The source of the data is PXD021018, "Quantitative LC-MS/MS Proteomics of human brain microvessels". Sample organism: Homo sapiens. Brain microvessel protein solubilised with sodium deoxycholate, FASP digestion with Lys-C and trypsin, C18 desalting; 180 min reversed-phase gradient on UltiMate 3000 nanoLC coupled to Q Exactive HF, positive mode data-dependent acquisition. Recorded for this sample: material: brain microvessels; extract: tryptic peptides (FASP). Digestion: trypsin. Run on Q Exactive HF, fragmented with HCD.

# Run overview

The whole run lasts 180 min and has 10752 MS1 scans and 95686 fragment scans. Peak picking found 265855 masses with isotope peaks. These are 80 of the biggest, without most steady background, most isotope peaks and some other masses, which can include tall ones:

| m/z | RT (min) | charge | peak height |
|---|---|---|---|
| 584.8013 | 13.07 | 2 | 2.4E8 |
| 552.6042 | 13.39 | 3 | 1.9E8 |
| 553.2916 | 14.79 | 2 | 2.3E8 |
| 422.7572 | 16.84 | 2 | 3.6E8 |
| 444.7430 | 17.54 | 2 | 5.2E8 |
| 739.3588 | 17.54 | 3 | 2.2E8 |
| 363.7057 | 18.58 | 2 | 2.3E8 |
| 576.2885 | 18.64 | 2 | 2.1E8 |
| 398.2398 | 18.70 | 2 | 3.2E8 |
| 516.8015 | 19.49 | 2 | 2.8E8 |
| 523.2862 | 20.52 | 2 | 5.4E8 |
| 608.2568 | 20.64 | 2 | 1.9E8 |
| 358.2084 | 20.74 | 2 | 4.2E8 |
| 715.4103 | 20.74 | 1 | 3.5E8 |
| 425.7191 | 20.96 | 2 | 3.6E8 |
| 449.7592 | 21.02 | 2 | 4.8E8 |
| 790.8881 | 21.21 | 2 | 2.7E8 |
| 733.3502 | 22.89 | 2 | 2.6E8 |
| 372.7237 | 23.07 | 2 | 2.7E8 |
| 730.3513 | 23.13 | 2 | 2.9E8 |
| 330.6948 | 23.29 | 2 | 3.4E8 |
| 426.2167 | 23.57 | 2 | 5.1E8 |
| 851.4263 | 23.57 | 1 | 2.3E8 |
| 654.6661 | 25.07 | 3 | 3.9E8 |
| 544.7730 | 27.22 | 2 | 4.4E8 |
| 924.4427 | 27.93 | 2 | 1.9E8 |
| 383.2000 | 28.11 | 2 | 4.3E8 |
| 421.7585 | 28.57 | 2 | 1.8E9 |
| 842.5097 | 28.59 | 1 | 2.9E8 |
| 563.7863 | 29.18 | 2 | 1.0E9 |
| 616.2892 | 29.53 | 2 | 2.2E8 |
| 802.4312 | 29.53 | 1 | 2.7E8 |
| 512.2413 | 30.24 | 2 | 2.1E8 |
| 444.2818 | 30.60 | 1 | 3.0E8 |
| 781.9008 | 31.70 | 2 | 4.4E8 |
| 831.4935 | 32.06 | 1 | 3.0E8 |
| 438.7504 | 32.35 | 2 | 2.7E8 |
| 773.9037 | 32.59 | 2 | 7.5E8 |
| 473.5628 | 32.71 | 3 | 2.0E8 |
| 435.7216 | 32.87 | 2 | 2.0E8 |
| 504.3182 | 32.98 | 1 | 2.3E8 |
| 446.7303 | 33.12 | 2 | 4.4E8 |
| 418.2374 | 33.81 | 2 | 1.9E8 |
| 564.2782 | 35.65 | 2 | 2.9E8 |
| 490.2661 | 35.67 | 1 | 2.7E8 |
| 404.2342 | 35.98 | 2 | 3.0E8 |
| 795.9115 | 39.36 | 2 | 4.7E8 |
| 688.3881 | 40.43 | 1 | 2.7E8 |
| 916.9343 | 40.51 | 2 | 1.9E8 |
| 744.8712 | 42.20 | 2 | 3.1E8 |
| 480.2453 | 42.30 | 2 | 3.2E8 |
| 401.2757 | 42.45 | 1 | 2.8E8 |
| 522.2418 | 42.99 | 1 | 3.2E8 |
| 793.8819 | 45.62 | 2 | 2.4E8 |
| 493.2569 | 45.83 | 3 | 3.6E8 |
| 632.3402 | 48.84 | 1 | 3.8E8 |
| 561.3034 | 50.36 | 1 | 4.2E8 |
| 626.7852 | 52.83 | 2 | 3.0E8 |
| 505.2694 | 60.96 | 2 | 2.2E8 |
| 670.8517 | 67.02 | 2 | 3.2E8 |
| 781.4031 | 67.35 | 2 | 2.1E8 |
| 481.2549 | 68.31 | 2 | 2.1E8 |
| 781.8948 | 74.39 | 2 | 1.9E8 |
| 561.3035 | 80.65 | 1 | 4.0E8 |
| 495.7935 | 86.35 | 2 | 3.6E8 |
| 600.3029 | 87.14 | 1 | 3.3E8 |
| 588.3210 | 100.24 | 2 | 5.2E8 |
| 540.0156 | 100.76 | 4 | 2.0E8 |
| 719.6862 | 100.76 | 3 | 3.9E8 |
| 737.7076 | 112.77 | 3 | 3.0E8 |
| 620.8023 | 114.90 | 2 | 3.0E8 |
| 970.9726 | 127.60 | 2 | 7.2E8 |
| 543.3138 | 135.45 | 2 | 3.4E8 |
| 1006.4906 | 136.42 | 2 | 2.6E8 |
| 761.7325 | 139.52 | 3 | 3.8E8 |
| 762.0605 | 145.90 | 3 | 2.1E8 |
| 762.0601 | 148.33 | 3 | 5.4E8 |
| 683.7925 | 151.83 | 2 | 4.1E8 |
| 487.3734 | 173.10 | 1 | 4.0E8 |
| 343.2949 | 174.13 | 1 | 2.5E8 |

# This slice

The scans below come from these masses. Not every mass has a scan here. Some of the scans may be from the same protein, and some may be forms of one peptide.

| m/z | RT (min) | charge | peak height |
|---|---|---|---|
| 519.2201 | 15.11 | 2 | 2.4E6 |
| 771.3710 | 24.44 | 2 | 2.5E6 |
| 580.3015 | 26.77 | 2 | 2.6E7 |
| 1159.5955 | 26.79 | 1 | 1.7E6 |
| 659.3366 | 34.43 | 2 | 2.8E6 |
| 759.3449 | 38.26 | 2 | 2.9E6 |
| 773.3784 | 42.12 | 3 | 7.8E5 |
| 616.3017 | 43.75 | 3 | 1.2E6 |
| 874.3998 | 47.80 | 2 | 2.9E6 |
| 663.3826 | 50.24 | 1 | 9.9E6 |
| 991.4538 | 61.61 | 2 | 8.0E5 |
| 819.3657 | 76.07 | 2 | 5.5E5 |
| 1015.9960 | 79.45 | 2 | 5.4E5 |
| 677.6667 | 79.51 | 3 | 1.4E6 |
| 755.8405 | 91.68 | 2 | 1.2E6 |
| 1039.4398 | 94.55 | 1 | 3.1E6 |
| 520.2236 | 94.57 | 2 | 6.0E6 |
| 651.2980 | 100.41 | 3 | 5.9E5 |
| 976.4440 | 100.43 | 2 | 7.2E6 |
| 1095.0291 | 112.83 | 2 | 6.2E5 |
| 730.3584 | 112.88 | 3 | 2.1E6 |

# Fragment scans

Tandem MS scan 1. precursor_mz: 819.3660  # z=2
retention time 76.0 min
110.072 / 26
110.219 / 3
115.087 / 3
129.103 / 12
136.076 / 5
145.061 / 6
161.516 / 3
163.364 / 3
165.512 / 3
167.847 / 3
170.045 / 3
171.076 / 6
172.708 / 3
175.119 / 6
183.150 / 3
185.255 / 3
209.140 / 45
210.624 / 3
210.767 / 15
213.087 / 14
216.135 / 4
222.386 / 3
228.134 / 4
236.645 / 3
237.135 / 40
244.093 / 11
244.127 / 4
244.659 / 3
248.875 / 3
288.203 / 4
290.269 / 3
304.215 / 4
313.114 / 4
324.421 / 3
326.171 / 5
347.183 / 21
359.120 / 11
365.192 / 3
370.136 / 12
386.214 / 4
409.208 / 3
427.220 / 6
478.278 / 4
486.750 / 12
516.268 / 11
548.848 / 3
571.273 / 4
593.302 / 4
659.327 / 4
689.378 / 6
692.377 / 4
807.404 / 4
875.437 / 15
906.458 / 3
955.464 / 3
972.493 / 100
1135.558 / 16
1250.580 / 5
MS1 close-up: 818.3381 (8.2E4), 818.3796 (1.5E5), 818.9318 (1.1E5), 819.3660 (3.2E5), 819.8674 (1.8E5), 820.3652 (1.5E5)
Plausible peptides: {"GSDGADYPGEC[Carbamidomethyl]QLLR": "high, 99%"}
Source protein: Agrin (AGRN, O00468)
Annotation: 136.076 immonium Y, 145.061 b2, 175.119 y1, 244.093 int. DGA, 288.203 y2, 359.120 int. DGAD, 370.136 b5-18, 486.750 y8^2, 689.378 y5, 875.437 y7, 955.464 y8-17, 972.493 y8, 1135.558 y9, 1250.580 y10

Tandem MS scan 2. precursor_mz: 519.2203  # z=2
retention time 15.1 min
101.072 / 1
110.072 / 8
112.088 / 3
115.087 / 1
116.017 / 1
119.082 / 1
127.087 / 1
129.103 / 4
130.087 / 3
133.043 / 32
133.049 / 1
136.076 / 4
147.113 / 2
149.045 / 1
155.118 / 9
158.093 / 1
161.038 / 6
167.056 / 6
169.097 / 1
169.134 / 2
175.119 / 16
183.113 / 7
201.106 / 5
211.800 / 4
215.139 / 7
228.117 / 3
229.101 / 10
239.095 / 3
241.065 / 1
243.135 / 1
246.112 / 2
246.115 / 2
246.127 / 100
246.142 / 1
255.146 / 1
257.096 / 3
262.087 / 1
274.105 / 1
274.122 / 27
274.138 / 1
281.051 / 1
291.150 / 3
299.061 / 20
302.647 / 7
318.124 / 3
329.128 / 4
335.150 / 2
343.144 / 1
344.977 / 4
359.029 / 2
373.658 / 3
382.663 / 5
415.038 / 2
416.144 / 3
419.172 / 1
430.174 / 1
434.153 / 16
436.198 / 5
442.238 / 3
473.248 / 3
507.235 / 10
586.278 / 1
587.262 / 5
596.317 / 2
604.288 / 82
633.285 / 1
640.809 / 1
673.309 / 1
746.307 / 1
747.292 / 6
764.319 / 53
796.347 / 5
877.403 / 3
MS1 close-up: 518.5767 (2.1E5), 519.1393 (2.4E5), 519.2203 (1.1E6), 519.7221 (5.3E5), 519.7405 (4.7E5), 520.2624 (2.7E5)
Plausible peptides: {"C[Carbamidomethyl]LC[Carbamidomethyl]PATC[Carbamidomethyl]R": "high, 99%"}
Source protein: Agrin (AGRN, O00468)
Annotation: 112.088 immonium R-17, 133.043 a1, 158.093 y1-17, 169.097 int. PA, 175.119 y1, 246.127 a2, 262.087 int. TC[Carbamidomethyl], 274.122 b2, 302.647 y5^2, 318.124 y2-17, 329.128 int. C[Carbamidomethyl]PA, 335.150 y2, 373.658 y6-18^2, 382.663 y6^2, 416.144 b3-18, 419.172 y3-17, 430.174 int. C[Carbamidomethyl]PAT, 434.153 b3, 436.198 y3, 507.235 y4, 586.278 y5-18, 587.262 y5-17, 604.288 y5, 746.307 y6-18, 747.292 y6-17, 764.319 y6, 877.403 y7

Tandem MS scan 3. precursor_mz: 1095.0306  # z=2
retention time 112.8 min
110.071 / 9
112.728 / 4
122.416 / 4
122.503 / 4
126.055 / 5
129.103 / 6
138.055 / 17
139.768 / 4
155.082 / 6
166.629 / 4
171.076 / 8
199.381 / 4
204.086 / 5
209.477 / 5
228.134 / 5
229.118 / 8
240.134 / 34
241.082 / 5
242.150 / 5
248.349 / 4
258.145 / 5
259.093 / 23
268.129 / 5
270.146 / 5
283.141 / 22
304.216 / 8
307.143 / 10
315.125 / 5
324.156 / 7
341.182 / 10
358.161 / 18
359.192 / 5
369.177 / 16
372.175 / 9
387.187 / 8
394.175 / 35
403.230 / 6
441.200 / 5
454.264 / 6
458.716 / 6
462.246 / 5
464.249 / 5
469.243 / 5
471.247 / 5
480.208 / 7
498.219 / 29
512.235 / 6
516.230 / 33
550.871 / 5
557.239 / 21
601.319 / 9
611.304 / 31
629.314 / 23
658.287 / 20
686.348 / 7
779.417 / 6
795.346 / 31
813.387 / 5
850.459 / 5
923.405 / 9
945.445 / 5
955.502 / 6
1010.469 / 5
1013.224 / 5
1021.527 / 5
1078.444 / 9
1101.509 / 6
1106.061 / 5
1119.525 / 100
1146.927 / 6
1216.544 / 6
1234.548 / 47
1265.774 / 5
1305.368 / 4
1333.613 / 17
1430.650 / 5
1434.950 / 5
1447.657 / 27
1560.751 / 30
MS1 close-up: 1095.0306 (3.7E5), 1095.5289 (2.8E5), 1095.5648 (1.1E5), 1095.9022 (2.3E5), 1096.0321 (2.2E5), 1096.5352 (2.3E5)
Plausible peptides: {"GTVEEILNVDPVQHTYSC[Carbamidomethyl]K": "high, 99%"}
Source protein: Agrin (AGRN, O00468)
Annotation: 110.071 immonium H, 129.103 y1-18, 228.134 int. LN, 229.118 int. VE, 240.134 b3-18, 241.082 int. EE-18, 258.145 b3, 259.093 int. EE, 307.143 y2, 358.161 int. VEE, 359.192 a4, 369.177 b4-18, 372.175 int. EEI, 387.187 b4, 394.175 y3, 462.246 int. PVQH, 471.247 int. VEEI, 498.219 b5-18, 516.230 b5, 557.239 y4, 601.319 a6, 611.304 b6-18, 629.314 b6, 658.287 y5, 795.346 y6, 923.405 y7, 955.502 b9, 1101.509 y9-18, 1119.525 y9, 1216.544 y10-18, 1234.548 y10, 1333.613 y11, 1430.650 y12-17, 1447.657 y12, 1560.751 y13

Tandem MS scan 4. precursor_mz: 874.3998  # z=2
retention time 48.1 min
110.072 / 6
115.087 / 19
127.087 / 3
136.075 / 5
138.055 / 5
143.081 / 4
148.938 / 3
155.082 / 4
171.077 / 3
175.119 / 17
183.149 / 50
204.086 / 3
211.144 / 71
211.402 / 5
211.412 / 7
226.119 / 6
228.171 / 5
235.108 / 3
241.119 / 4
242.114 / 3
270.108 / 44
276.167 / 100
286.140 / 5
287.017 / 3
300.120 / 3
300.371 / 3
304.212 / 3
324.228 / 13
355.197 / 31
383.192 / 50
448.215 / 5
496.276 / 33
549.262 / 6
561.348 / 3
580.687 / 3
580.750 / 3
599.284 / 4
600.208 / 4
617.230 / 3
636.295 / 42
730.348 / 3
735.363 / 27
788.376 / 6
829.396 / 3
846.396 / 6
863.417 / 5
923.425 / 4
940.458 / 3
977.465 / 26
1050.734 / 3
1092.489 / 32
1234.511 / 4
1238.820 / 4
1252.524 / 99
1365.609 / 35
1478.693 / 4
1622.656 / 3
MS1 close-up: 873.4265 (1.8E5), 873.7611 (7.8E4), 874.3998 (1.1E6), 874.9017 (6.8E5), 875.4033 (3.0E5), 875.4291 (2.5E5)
Plausible peptides: {"GDPLIC[Carbamidomethyl]DNQVSTGDTR": "high, 99%"}
Source protein: Agrin (AGRN, O00468)
Annotation: 175.119 y1, 183.149 int. PL-28, 211.144 int. PL, 242.114 a3, 270.108 b3, 276.167 y2, 324.228 int. PLI, 355.197 a4, 383.192 b4, 448.215 y4, 496.276 b5, 549.262 y5, 599.284 int. PLIC[Carbamidomethyl]D, 636.295 y6, 735.363 y7, 788.376 y14^2, 846.396 y8-17, 863.417 y8, 977.465 y9, 1092.489 y10, 1234.511 y11-18, 1252.524 y11, 1365.609 y12, 1478.693 y13

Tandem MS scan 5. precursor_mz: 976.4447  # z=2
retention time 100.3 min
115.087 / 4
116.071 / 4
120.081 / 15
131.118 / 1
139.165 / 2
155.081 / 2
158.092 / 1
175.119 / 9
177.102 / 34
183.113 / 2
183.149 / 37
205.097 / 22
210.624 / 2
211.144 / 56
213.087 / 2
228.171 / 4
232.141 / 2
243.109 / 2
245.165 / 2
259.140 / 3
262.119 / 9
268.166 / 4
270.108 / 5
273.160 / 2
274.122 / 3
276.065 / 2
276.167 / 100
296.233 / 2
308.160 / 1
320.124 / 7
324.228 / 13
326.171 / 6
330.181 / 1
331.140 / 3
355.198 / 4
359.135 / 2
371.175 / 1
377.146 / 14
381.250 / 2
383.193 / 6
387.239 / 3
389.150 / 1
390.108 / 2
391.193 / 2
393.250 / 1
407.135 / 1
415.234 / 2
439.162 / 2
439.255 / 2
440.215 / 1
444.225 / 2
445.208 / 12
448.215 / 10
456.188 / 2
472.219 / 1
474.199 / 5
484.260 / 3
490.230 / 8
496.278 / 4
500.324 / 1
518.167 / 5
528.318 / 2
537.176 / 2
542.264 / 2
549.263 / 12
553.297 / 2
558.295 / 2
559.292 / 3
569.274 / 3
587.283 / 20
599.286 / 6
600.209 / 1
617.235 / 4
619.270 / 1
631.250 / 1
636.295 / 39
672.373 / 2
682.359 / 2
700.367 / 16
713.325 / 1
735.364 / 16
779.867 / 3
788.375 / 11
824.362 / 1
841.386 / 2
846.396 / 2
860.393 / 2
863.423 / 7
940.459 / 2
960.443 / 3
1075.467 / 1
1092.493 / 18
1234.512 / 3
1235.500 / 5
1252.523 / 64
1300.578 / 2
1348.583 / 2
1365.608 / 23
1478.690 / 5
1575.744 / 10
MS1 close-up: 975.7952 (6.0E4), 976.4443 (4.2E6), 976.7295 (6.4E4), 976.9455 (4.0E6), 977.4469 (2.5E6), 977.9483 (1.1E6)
Relative to scan 4, this peptide measures about 204.09 Da heavier. Shared peaks include that scan's y6, y7, y8, y10, y11, y12, y13 and y14^2. Shifted by that mass: that scan's b3 to 474.199 (b5 here), b4 to 587.283 (b6 here), b5 to 700.367 (b7 here).
Plausible peptides: {"GFGDPLIC[Carbamidomethyl]DNQVSTGDTR": "high, 99%"}
Source protein: Agrin (AGRN, O00468)
Annotation: 120.081 immonium F, 158.092 y1-17, 175.119 y1, 177.102 a2, 183.149 int. PL-28, 205.097 b2, 211.144 int. PL, 213.087 int. DP, 243.109 int. NQ, 259.140 y2-17, 262.119 b3, 270.108 int. GDP, 274.122 int. IC[Carbamidomethyl], 276.065 int. C[Carbamidomethyl]D, 276.167 y2, 320.124 int. FGD, 324.228 int. PLI, 326.171 int. DPL, 359.135 b4-18, 377.146 b4, 383.193 int. GDPL, 389.150 int. IC[Carbamidomethyl]D, 390.108 int. C[Carbamidomethyl]DN, 391.193 y3, 439.255 int. DPLI, 448.215 y4, 456.188 b5-18, 474.199 b5, 484.260 int. PLIC[Carbamidomethyl], 518.167 int. C[Carbamidomethyl]DNQ, 549.263 y5, 559.292 a6, 569.274 b6-18, 587.283 b6, 599.286 int. PLIC[Carbamidomethyl]D, 619.270 y6-17, 636.295 y6, 672.373 a7, 682.359 b7-18, 700.367 b7, 713.325 int. PLIC[Carbamidomethyl]DN, 735.364 y7, 779.867 y14-17^2, 788.375 y14^2, 846.396 y8-17, 860.393 b8, 863.423 y8, 960.443 y9-17, 1075.467 y10-17, 1092.493 y10, 1234.512 y11-18, 1235.500 y11-17, 1252.523 y11, 1348.583 y12-17, 1365.608 y12, 1478.690 y13, 1575.744 y14

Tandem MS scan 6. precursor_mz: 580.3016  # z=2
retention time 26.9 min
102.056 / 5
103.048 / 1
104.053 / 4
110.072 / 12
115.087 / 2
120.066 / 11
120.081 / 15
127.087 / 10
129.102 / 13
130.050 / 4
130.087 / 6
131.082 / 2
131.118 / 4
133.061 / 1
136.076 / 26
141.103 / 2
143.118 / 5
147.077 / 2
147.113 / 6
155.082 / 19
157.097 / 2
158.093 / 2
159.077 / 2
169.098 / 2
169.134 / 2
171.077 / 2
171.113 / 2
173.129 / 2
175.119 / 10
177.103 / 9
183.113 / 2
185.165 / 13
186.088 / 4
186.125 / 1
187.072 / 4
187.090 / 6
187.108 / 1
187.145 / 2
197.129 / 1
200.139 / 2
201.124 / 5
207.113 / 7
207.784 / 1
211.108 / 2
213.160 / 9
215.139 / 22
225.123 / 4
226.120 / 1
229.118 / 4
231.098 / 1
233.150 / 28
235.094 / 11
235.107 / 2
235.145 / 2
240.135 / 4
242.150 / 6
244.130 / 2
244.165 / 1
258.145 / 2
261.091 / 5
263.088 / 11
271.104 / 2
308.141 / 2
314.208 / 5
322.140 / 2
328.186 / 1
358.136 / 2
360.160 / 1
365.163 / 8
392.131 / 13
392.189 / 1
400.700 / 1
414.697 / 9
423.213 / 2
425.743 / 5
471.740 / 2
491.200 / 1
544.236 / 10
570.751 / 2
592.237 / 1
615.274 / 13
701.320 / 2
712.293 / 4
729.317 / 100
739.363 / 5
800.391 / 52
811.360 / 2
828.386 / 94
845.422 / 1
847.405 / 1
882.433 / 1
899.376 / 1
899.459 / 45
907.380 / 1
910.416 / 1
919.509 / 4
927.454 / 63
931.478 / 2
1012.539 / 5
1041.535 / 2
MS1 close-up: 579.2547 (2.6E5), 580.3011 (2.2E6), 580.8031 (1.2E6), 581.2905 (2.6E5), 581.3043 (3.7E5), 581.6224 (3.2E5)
Plausible peptides: {"REEEANVVLT": "high, 99%"}
Source protein: Agrin (AGRN, O00468)
Annotation: 102.056 y1-18, 120.066 y1, 158.093 int. AN-28, 185.165 int. VL-28, 186.088 int. AN, 213.160 int. VL, 215.139 y2-18, 233.150 y2, 308.141 b5^2, 314.208 y3-18, 365.163 b6^2, 414.697 b7^2, 544.236 b4, 615.274 b5, 701.320 a6, 712.293 b6-17, 729.317 b6, 800.391 a7, 811.360 b7-17, 828.386 b7, 899.459 a8, 927.454 b8

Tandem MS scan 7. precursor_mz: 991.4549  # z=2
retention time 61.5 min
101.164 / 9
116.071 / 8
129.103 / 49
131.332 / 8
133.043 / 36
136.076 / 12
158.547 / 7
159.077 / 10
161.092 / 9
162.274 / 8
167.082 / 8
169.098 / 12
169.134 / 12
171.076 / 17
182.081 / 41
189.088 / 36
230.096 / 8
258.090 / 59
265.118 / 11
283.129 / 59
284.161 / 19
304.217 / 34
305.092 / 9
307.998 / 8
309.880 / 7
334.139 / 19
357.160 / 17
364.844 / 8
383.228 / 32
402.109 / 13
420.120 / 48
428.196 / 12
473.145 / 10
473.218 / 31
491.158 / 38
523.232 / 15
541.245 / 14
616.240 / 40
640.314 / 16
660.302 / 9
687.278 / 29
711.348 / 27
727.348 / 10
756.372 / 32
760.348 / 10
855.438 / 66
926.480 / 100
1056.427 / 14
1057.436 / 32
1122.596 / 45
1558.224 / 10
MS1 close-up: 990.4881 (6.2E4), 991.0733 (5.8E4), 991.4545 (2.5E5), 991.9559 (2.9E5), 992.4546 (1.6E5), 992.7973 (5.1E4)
Plausible peptides: {"KSPC[Carbamidomethyl]PSVVAPVC[Carbamidomethyl]GSDASTY": "fairly high, 90%"}
Source protein: Agrin (AGRN, O00468)
Annotation: 133.043 immonium C(cam), 136.076 immonium Y, 182.081 y1, 265.118 y2-18, 283.129 y2, 284.161 int. PSV, 305.092 int. C[Carbamidomethyl]GS, 357.160 int. PVC[Carbamidomethyl], 383.228 int. PSVV, 420.120 int. C[Carbamidomethyl]GSD, 428.196 int. APVC[Carbamidomethyl], 473.218 b4, 541.245 int. PC[Carbamidomethyl]PSV, 616.240 int. PVC[Carbamidomethyl]GSD, 640.314 int. PC[Carbamidomethyl]PSVV, 756.372 b7, 855.438 b8, 926.480 b9, 1056.427 y10, 1122.596 b11

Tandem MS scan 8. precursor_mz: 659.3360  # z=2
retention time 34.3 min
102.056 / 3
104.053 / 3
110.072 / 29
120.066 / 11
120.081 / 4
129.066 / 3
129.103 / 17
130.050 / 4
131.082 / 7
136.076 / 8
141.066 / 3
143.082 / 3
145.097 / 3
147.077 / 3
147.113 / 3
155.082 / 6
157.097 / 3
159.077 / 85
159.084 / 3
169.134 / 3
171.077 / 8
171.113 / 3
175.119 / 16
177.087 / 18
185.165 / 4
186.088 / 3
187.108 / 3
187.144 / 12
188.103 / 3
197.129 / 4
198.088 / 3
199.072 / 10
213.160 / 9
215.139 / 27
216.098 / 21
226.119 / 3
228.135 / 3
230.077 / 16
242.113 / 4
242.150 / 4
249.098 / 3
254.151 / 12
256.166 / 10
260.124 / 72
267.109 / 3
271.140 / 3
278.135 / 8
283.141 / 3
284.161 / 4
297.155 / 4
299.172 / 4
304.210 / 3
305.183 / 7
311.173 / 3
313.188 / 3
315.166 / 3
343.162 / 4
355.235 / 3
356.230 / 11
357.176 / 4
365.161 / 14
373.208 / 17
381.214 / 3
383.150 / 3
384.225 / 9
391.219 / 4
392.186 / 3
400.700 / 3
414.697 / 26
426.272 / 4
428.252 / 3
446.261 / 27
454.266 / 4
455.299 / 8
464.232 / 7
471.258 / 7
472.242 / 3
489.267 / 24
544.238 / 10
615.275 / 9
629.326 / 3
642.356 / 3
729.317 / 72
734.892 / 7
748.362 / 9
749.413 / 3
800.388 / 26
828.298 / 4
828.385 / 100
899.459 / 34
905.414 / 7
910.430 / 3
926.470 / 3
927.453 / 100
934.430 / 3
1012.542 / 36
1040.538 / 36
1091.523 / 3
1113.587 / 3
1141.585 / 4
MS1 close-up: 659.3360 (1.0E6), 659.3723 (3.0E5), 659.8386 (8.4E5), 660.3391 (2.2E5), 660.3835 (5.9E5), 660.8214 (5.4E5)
Relative to scan 6, the neutral mass is about 158.07 Da heavier. The peaks in common include scan 6's b4, b5, b6, b6^2, b7, b7^2, b8 and y1. Shifted by that mass: scan 6's y2 to 391.219 (y4 here).
Plausible peptides: {"REEEANVVLTGT": "high, 99%"}
Source protein: Agrin (AGRN, O00468)
Annotation: 102.056 y1-18, 120.066 y1, 159.077 y2-18, 177.087 y2, 185.165 int. VL-28, 186.088 int. AN, 187.144 int. LT-28, 197.129 int. LT-18, 213.160 int. VL, 215.139 int. LT, 260.124 y3-18, 278.135 y3, 313.188 int. NVV, 365.161 b6^2, 373.208 y4-18, 384.225 int. ANVV, 391.219 y4, 414.697 b7^2, 426.272 int. NVVL, 464.232 b8^2, 544.238 b4, 615.275 b5, 729.317 b6, 800.388 a7, 828.385 b7, 899.459 a8, 910.430 b8-17, 927.453 b8, 1012.542 a9, 1040.538 b9, 1113.587 a10, 1141.585 b10

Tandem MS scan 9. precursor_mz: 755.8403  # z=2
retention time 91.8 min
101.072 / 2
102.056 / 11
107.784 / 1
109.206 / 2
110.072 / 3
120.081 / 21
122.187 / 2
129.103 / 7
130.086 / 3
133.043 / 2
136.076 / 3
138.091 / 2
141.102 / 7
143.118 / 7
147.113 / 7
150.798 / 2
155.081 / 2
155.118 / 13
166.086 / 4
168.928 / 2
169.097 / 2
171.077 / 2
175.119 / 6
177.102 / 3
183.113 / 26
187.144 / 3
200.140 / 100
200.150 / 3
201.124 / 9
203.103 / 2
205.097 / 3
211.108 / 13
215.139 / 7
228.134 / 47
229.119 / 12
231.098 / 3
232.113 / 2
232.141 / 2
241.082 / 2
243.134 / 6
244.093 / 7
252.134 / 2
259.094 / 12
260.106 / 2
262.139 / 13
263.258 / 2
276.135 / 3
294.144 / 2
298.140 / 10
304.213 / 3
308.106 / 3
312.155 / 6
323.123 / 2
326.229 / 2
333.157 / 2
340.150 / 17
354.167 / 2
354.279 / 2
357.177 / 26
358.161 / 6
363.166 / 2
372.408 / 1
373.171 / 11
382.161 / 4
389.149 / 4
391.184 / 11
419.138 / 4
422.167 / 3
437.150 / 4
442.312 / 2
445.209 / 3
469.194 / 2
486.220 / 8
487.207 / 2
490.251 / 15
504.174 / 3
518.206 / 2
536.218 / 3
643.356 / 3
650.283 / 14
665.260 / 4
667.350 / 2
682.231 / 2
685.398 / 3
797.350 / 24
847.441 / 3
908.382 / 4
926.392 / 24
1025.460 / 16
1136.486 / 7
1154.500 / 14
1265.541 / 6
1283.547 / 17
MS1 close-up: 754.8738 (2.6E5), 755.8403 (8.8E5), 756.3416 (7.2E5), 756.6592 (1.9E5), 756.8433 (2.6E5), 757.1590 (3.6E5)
Plausible peptides: {"NLEEVEFC[Carbamidomethyl]VEDK": "high, 99%"}
Source protein: Agrin (AGRN, O00468)
Annotation: 102.056 immonium E, 120.081 immonium F, 129.103 y1-18, 130.086 y1-17, 133.043 immonium C(cam), 147.113 y1, 200.140 a2, 201.124 int. EV-28, 211.108 b2-17, 215.139 int. LE-28, 228.134 b2, 229.119 int. EV, 231.098 int. EE-28, 232.113 int. C[Carbamidomethyl]V-28, 241.082 int. EE-18, 243.134 int. LE, 259.094 int. EE, 260.106 int. C[Carbamidomethyl]V, 262.139 y2, 308.106 int. FC[Carbamidomethyl], 340.150 b3-17, 357.177 b3, 358.161 int. EEV, 373.171 y3-18, 389.149 int. C[Carbamidomethyl]VE, 391.184 y3, 419.138 int. EFC[Carbamidomethyl]-18, 437.150 int. EFC[Carbamidomethyl], 469.194 b4-17, 486.220 b4, 487.207 int. EEVE, 490.251 y4, 504.174 int. C[Carbamidomethyl]VED, 536.218 int. VEFC[Carbamidomethyl], 650.283 y5, 797.350 y6, 908.382 y7-18, 926.392 y7, 1025.460 y8, 1136.486 y9-18, 1154.500 y9, 1265.541 y10-18, 1283.547 y10

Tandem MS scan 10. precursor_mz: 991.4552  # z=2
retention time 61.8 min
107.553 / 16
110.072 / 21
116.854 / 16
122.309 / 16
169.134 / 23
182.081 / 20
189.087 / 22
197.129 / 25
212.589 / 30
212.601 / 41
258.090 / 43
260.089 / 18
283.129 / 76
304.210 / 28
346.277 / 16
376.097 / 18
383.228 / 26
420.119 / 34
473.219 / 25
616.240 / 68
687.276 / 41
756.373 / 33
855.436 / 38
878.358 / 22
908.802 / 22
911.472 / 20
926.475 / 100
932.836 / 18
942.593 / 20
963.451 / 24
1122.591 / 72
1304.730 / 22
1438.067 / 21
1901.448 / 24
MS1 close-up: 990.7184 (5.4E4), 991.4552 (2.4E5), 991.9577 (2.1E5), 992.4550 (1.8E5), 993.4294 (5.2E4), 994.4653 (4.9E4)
The same precursor as scan 7 and at about the same time. The peaks in common include scan 7's b4, b7, b8, b9, b11, y1 and y2.
Plausible peptides: {"KSPC[Carbamidomethyl]PSVVAPVC[Carbamidomethyl]GSDASTY": "fairly high, 90%"}
Source protein: Agrin (AGRN, O00468)
Annotation: 182.081 y1, 260.089 int. GSD, 283.129 y2, 383.228 int. PSVV, 420.119 int. C[Carbamidomethyl]GSD, 473.219 b4, 616.240 int. PVC[Carbamidomethyl]GSD, 756.373 b7, 855.436 b8, 926.475 b9, 1122.591 b11

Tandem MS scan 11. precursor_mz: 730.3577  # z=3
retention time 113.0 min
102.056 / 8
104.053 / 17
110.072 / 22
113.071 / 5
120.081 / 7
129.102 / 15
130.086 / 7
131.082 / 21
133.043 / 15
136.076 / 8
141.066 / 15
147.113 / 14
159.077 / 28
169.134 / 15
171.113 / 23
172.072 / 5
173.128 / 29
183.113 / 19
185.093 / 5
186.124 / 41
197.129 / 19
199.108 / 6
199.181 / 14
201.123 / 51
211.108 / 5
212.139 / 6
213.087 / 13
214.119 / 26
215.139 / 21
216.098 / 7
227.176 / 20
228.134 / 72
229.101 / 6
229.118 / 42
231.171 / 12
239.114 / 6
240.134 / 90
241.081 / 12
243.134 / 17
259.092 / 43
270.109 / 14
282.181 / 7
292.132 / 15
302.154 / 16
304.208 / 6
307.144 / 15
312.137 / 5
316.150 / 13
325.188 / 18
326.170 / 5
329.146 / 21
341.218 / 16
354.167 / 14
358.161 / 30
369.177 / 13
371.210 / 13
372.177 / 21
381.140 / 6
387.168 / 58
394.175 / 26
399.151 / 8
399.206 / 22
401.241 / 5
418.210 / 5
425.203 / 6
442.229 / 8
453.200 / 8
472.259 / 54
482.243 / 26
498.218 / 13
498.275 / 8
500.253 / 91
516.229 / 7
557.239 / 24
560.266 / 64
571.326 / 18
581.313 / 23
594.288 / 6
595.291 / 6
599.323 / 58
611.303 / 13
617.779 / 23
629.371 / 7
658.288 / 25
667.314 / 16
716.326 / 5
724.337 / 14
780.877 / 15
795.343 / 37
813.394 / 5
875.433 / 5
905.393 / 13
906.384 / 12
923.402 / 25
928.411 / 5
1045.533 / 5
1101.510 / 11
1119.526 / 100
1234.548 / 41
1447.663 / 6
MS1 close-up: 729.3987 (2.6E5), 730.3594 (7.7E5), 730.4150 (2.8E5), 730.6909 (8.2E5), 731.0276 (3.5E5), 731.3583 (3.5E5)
Same neutral mass as scan 3, at another charge and at about the same time. Shared peaks include scan 3's y3, y4, y5, y6, y7, y9, y10 and y12.
Plausible peptides: {"GTVEEILNVDPVQHTYSC[Carbamidomethyl]K": "high, 99%"}
Source protein: Agrin (AGRN, O00468)
Annotation: 102.056 immonium E, 110.072 immonium H, 129.102 y1-18, 130.086 y1-17, 131.082 a2, 133.043 immonium C(cam), 136.076 immonium Y, 141.066 b2-18, 147.113 y1, 159.077 b2, 240.134 b3-18, 307.144 y2, 325.188 int. PVQ, 329.146 int. NVD, 341.218 int. ILN, 354.167 int. EEI-18, 358.161 int. VEE, 369.177 b4-18, 372.177 int. EEI, 394.175 y3, 442.229 int. LNVD, 453.200 y7-18^2, 498.218 b5-18, 516.229 b5, 557.239 y4, 560.266 y9^2, 611.303 b6-18, 617.779 y10^2, 658.288 y5, 667.314 y11^2, 724.337 y12^2, 780.877 y13^2, 795.343 y6, 905.393 y7-18, 906.384 y7-17, 923.402 y7, 1101.510 y9-18, 1119.526 y9, 1234.548 y10, 1447.663 y12

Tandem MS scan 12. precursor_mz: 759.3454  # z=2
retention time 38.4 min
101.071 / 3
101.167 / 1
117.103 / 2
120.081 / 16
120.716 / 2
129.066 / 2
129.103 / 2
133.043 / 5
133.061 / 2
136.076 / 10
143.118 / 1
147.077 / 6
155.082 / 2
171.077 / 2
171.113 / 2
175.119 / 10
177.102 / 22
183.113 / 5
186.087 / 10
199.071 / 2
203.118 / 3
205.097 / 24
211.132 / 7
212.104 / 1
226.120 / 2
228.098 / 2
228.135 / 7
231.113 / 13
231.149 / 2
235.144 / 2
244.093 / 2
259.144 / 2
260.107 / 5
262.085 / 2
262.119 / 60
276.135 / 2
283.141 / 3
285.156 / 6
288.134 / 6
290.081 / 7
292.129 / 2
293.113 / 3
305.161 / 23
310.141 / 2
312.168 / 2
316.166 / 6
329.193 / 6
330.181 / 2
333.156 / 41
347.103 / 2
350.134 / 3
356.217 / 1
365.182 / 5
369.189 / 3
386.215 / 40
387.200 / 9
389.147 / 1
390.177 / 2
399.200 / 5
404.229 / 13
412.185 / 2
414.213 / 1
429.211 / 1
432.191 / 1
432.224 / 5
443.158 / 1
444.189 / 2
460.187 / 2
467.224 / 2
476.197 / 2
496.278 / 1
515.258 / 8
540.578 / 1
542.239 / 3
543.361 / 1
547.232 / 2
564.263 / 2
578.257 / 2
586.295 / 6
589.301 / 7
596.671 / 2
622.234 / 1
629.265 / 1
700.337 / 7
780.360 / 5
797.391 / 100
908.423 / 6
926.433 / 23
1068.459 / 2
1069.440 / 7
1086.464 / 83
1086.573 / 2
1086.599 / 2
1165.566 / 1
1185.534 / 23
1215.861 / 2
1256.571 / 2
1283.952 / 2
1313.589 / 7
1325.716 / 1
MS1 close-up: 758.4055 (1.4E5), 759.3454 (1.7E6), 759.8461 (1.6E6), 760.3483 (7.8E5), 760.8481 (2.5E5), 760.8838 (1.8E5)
Plausible peptides: {"GFGAVC[Carbamidomethyl]EPNAEGPGR": "high, 99%"}
Source protein: Agrin (AGRN, O00468)
Annotation: 101.071 int. GA-28, 120.081 immonium F, 129.066 int. GA, 133.043 immonium C(cam), 143.118 int. AV-28, 155.082 int. GP, 171.113 int. AV, 175.119 y1, 177.102 a2, 186.087 int. NA, 205.097 b2, 212.104 int. PN, 228.135 int. GAV, 260.107 int. VC[Carbamidomethyl], 262.085 int. C[Carbamidomethyl]E-28, 262.119 b3, 276.135 int. FGA, 283.141 int. PNA, 290.081 int. C[Carbamidomethyl]E, 305.161 a4, 312.168 y3-17, 329.193 y3, 333.156 b4, 369.189 y4-17, 386.215 y4, 389.147 int. VC[Carbamidomethyl]E, 399.200 y8^2, 404.229 a5, 412.185 int. EPNA, 414.213 b5-18, 432.224 b5, 460.187 int. AVC[Carbamidomethyl]E, 515.258 y5, 586.295 y6, 700.337 y7, 780.360 y8-17, 797.391 y8, 908.423 y9-18, 926.433 y9, 1068.459 y10-18, 1069.440 y10-17, 1086.464 y10, 1185.534 y11, 1256.571 y12, 1313.589 y13

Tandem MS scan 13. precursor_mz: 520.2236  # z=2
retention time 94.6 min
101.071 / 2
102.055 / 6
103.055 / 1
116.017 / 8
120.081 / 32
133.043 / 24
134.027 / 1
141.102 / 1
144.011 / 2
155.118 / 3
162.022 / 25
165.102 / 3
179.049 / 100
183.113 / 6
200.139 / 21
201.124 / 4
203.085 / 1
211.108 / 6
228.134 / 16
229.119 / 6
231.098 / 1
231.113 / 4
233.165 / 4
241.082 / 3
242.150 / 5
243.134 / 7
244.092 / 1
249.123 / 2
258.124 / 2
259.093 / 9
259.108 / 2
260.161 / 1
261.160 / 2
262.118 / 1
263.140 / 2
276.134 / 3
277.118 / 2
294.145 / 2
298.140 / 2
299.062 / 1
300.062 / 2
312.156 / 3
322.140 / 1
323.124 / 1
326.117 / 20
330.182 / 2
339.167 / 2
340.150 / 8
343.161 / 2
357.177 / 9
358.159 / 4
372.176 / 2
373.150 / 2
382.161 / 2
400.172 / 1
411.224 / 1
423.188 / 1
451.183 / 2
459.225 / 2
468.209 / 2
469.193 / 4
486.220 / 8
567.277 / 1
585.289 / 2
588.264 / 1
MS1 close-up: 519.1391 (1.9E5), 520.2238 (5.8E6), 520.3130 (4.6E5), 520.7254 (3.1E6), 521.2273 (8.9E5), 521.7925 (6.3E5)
Relative to scan 9, the neutral mass is about 471.23 Da lighter. The peaks in common include scan 9's b2, b3 and b4. Shifted by that mass: that scan's y5 to 179.049 (y1 here), y6 to 326.117 (y2 here).
Plausible peptides: {"NLEEVEFC[Carbamidomethyl]": "high, 99%"}
Source protein: Agrin (AGRN, O00468)
Annotation: 102.055 immonium E, 120.081 immonium F, 133.043 immonium C(cam), 179.049 y1, 200.139 a2, 201.124 int. EV-28, 211.108 b2-17, 228.134 b2, 229.119 int. EV, 231.098 int. EE-28, 241.082 int. EE-18, 243.134 int. LE, 249.123 int. EF-28, 259.093 int. EE, 259.108 int. EF-18, 277.118 int. EF, 326.117 y2, 339.167 b3-18, 340.150 b3-17, 357.177 b3, 358.159 int. EEV, 372.176 int. LEE, 468.209 b4-18, 469.193 b4-17, 486.220 b4, 567.277 b5-18, 585.289 b5

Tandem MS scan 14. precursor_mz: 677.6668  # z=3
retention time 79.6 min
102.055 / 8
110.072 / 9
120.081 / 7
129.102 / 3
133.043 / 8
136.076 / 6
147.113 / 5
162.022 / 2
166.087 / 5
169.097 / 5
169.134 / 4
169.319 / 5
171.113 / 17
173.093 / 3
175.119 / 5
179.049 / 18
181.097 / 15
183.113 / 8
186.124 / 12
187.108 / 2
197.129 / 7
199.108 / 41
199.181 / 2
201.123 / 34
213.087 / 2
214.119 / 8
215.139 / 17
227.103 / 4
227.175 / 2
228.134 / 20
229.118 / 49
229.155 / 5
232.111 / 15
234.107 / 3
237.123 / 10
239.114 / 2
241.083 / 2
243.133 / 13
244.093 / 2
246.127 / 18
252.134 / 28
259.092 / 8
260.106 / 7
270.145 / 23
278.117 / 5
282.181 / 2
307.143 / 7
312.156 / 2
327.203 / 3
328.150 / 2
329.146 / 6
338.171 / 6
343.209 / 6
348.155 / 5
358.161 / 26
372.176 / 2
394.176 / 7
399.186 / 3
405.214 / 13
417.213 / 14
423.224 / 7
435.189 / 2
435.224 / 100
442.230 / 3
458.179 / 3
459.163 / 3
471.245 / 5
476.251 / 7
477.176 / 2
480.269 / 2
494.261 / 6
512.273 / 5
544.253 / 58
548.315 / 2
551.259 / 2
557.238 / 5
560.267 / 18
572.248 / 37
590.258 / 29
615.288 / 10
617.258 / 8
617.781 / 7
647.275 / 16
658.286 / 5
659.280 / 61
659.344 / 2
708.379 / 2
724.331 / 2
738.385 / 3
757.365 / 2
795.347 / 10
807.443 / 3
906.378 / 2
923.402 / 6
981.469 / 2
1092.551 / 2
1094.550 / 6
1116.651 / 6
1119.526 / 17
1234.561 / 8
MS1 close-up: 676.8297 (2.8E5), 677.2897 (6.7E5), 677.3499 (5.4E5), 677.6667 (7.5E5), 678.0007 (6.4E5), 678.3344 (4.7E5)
Relative to scan 3, this peptide measures about 158.07 Da lighter. Shared peaks include scan 3's y2, y3, y4, y5, y6, y7, y9 and y10. Shifted by that mass: scan 3's b4 to 229.118 (b2 here), b5 to 358.161 (b3 here), b6 to 471.245 (b4 here).
Plausible peptides: {"VEEILNVDPVQHTYSC[Carbamidomethyl]K": "high, 99%"}
Source protein: Agrin (AGRN, O00468)
Annotation: 102.055 immonium E, 110.072 immonium H, 129.102 y1-18, 133.043 immonium C(cam), 136.076 immonium Y, 147.113 y1, 201.123 a2, 229.118 b2, 307.143 y2, 312.156 int. VDP, 327.203 int. LNV, 329.146 int. NVD, 358.161 b3, 372.176 int. EEI, 394.176 y3, 442.230 int. LNVD, 471.245 b4, 551.259 y9-18^2, 557.238 y4, 560.267 y9^2, 617.781 y10^2, 658.286 y5, 724.331 y12^2, 795.347 y6, 906.378 y7-17, 923.402 y7, 1119.526 y9, 1234.561 y10

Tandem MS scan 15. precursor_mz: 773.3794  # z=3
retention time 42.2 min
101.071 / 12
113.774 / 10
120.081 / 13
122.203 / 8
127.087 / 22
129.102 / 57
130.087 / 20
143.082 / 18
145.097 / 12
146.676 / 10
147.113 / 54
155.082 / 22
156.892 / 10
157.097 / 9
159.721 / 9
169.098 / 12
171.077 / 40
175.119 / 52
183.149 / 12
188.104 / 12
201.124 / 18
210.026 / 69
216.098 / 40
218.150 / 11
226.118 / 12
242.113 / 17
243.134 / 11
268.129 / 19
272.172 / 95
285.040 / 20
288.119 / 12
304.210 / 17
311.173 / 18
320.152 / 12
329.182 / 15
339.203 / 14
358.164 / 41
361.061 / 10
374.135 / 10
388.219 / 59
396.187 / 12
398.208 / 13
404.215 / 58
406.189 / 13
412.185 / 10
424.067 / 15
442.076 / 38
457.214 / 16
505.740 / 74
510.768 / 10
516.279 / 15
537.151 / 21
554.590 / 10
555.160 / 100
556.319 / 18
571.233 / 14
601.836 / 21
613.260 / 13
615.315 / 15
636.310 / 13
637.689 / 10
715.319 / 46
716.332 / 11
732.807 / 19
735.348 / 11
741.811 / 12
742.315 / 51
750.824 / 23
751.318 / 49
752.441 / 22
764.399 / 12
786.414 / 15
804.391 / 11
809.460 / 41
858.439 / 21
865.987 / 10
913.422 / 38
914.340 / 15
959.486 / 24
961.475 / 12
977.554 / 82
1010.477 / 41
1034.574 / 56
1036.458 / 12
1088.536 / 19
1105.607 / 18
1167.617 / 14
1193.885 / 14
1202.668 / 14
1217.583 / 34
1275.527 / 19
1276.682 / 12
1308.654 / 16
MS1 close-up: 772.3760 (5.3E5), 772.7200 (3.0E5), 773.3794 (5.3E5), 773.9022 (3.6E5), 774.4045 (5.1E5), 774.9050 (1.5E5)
Plausible peptides: {"VEDKPGTHFTPVPPTPPDAC[Carbamidomethyl]R": "fairly high, 85%"}
Source protein: Agrin (AGRN, O00468)
Annotation: 120.081 immonium F, 175.119 y1, 201.124 a2, 358.164 y6^2, 406.189 y3, 457.214 y8^2, 505.740 y9^2, 715.319 y6, 913.422 y8, 1010.477 y9, 1308.654 b12

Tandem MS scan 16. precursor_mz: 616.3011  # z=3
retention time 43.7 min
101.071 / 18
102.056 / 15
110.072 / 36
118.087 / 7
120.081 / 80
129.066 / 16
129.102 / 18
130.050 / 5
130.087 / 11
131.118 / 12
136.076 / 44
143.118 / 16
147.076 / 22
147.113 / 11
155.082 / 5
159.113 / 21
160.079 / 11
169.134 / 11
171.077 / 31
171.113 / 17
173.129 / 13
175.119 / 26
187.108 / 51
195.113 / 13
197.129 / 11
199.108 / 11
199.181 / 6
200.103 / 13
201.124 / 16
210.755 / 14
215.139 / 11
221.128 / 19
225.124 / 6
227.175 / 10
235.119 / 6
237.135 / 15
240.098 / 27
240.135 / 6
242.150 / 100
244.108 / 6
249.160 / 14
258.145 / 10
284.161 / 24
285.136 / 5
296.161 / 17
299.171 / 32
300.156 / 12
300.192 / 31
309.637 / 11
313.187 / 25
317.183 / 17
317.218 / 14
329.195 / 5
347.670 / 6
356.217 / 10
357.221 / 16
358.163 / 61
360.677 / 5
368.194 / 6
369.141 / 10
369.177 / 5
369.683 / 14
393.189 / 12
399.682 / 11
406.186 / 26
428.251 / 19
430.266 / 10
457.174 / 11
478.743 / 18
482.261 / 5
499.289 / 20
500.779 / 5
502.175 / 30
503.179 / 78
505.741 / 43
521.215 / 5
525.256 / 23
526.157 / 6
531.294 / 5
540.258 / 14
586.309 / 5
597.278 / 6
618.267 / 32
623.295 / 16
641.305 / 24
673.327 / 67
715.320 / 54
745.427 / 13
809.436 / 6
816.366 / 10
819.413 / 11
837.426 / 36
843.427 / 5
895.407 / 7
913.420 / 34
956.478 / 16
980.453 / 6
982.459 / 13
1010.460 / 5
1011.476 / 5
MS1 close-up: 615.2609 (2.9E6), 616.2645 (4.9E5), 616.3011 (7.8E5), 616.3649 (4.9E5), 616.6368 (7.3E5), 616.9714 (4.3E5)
Compared with scan 15, the neutral mass is about 471.23 Da lighter. The peaks in common include scan 15's y1, y3, y6, y6^2, y8 and y9^2. Moved by the same mass: scan 15's b12 to 837.426 (b8 here).
Plausible peptides: {"PGTHFTPVPPTPPDAC[Carbamidomethyl]R": "high, 99%"}
Source protein: Agrin (AGRN, O00468)
Annotation: 110.072 immonium H, 120.081 immonium F, 155.082 b2, 175.119 y1, 296.161 int. PPT, 309.637 y5^2, 358.163 y6^2, 360.677 b7-18^2, 369.683 b7^2, 393.189 b4, 399.682 y7-18^2, 406.186 y3, 505.741 y9^2, 521.215 y4, 540.258 b5, 618.267 y5, 623.295 b6-18, 641.305 b6, 715.320 y6, 809.436 a8, 816.366 y7, 819.413 b8-18, 837.426 b8, 895.407 y8-18, 913.420 y8

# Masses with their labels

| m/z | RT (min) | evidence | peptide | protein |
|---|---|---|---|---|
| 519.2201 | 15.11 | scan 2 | C[Carbamidomethyl]LC[Carbamidomethyl]PATC[Carbamidomethyl]R | AGRN |
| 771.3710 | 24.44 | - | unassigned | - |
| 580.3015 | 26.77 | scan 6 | REEEANVVLT | AGRN |
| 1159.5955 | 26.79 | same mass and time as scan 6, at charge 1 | REEEANVVLT | AGRN |
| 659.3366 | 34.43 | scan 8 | REEEANVVLTGT | AGRN |
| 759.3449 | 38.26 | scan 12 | GFGAVC[Carbamidomethyl]EPNAEGPGR | AGRN |
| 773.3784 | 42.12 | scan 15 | VEDKPGTHFTPVPPTPPDAC[Carbamidomethyl]R | AGRN |
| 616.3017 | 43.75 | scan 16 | PGTHFTPVPPTPPDAC[Carbamidomethyl]R | AGRN |
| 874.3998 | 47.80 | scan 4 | GDPLIC[Carbamidomethyl]DNQVSTGDTR | AGRN |
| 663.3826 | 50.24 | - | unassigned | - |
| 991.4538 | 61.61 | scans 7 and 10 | KSPC[Carbamidomethyl]PSVVAPVC[Carbamidomethyl]GSDASTY | AGRN |
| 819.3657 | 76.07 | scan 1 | GSDGADYPGEC[Carbamidomethyl]QLLR | AGRN |
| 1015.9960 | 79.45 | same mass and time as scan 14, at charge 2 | VEEILNVDPVQHTYSC[Carbamidomethyl]K | AGRN |
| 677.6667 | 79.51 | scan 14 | VEEILNVDPVQHTYSC[Carbamidomethyl]K | AGRN |
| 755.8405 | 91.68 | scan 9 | NLEEVEFC[Carbamidomethyl]VEDK | AGRN |
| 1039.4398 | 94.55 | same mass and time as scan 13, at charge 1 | NLEEVEFC[Carbamidomethyl] | AGRN |
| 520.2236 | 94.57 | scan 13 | NLEEVEFC[Carbamidomethyl] | AGRN |
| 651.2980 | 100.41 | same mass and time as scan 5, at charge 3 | GFGDPLIC[Carbamidomethyl]DNQVSTGDTR | AGRN |
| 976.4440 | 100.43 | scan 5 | GFGDPLIC[Carbamidomethyl]DNQVSTGDTR | AGRN |
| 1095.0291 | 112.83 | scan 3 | GTVEEILNVDPVQHTYSC[Carbamidomethyl]K | AGRN |
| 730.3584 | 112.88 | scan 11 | GTVEEILNVDPVQHTYSC[Carbamidomethyl]K | AGRN |

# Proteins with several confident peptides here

- Scans 1, 2, 3, 4, 5, 6, 7, 8, 9, 10, 11, 12, 13, 14, 15 and 16: 14 peptides of Agrin (AGRN, O00468). These scans cover residues 39-67, 96-113, 145-173, 178-192, 199-217, 270-277 and 286-300 of its 2068 residues.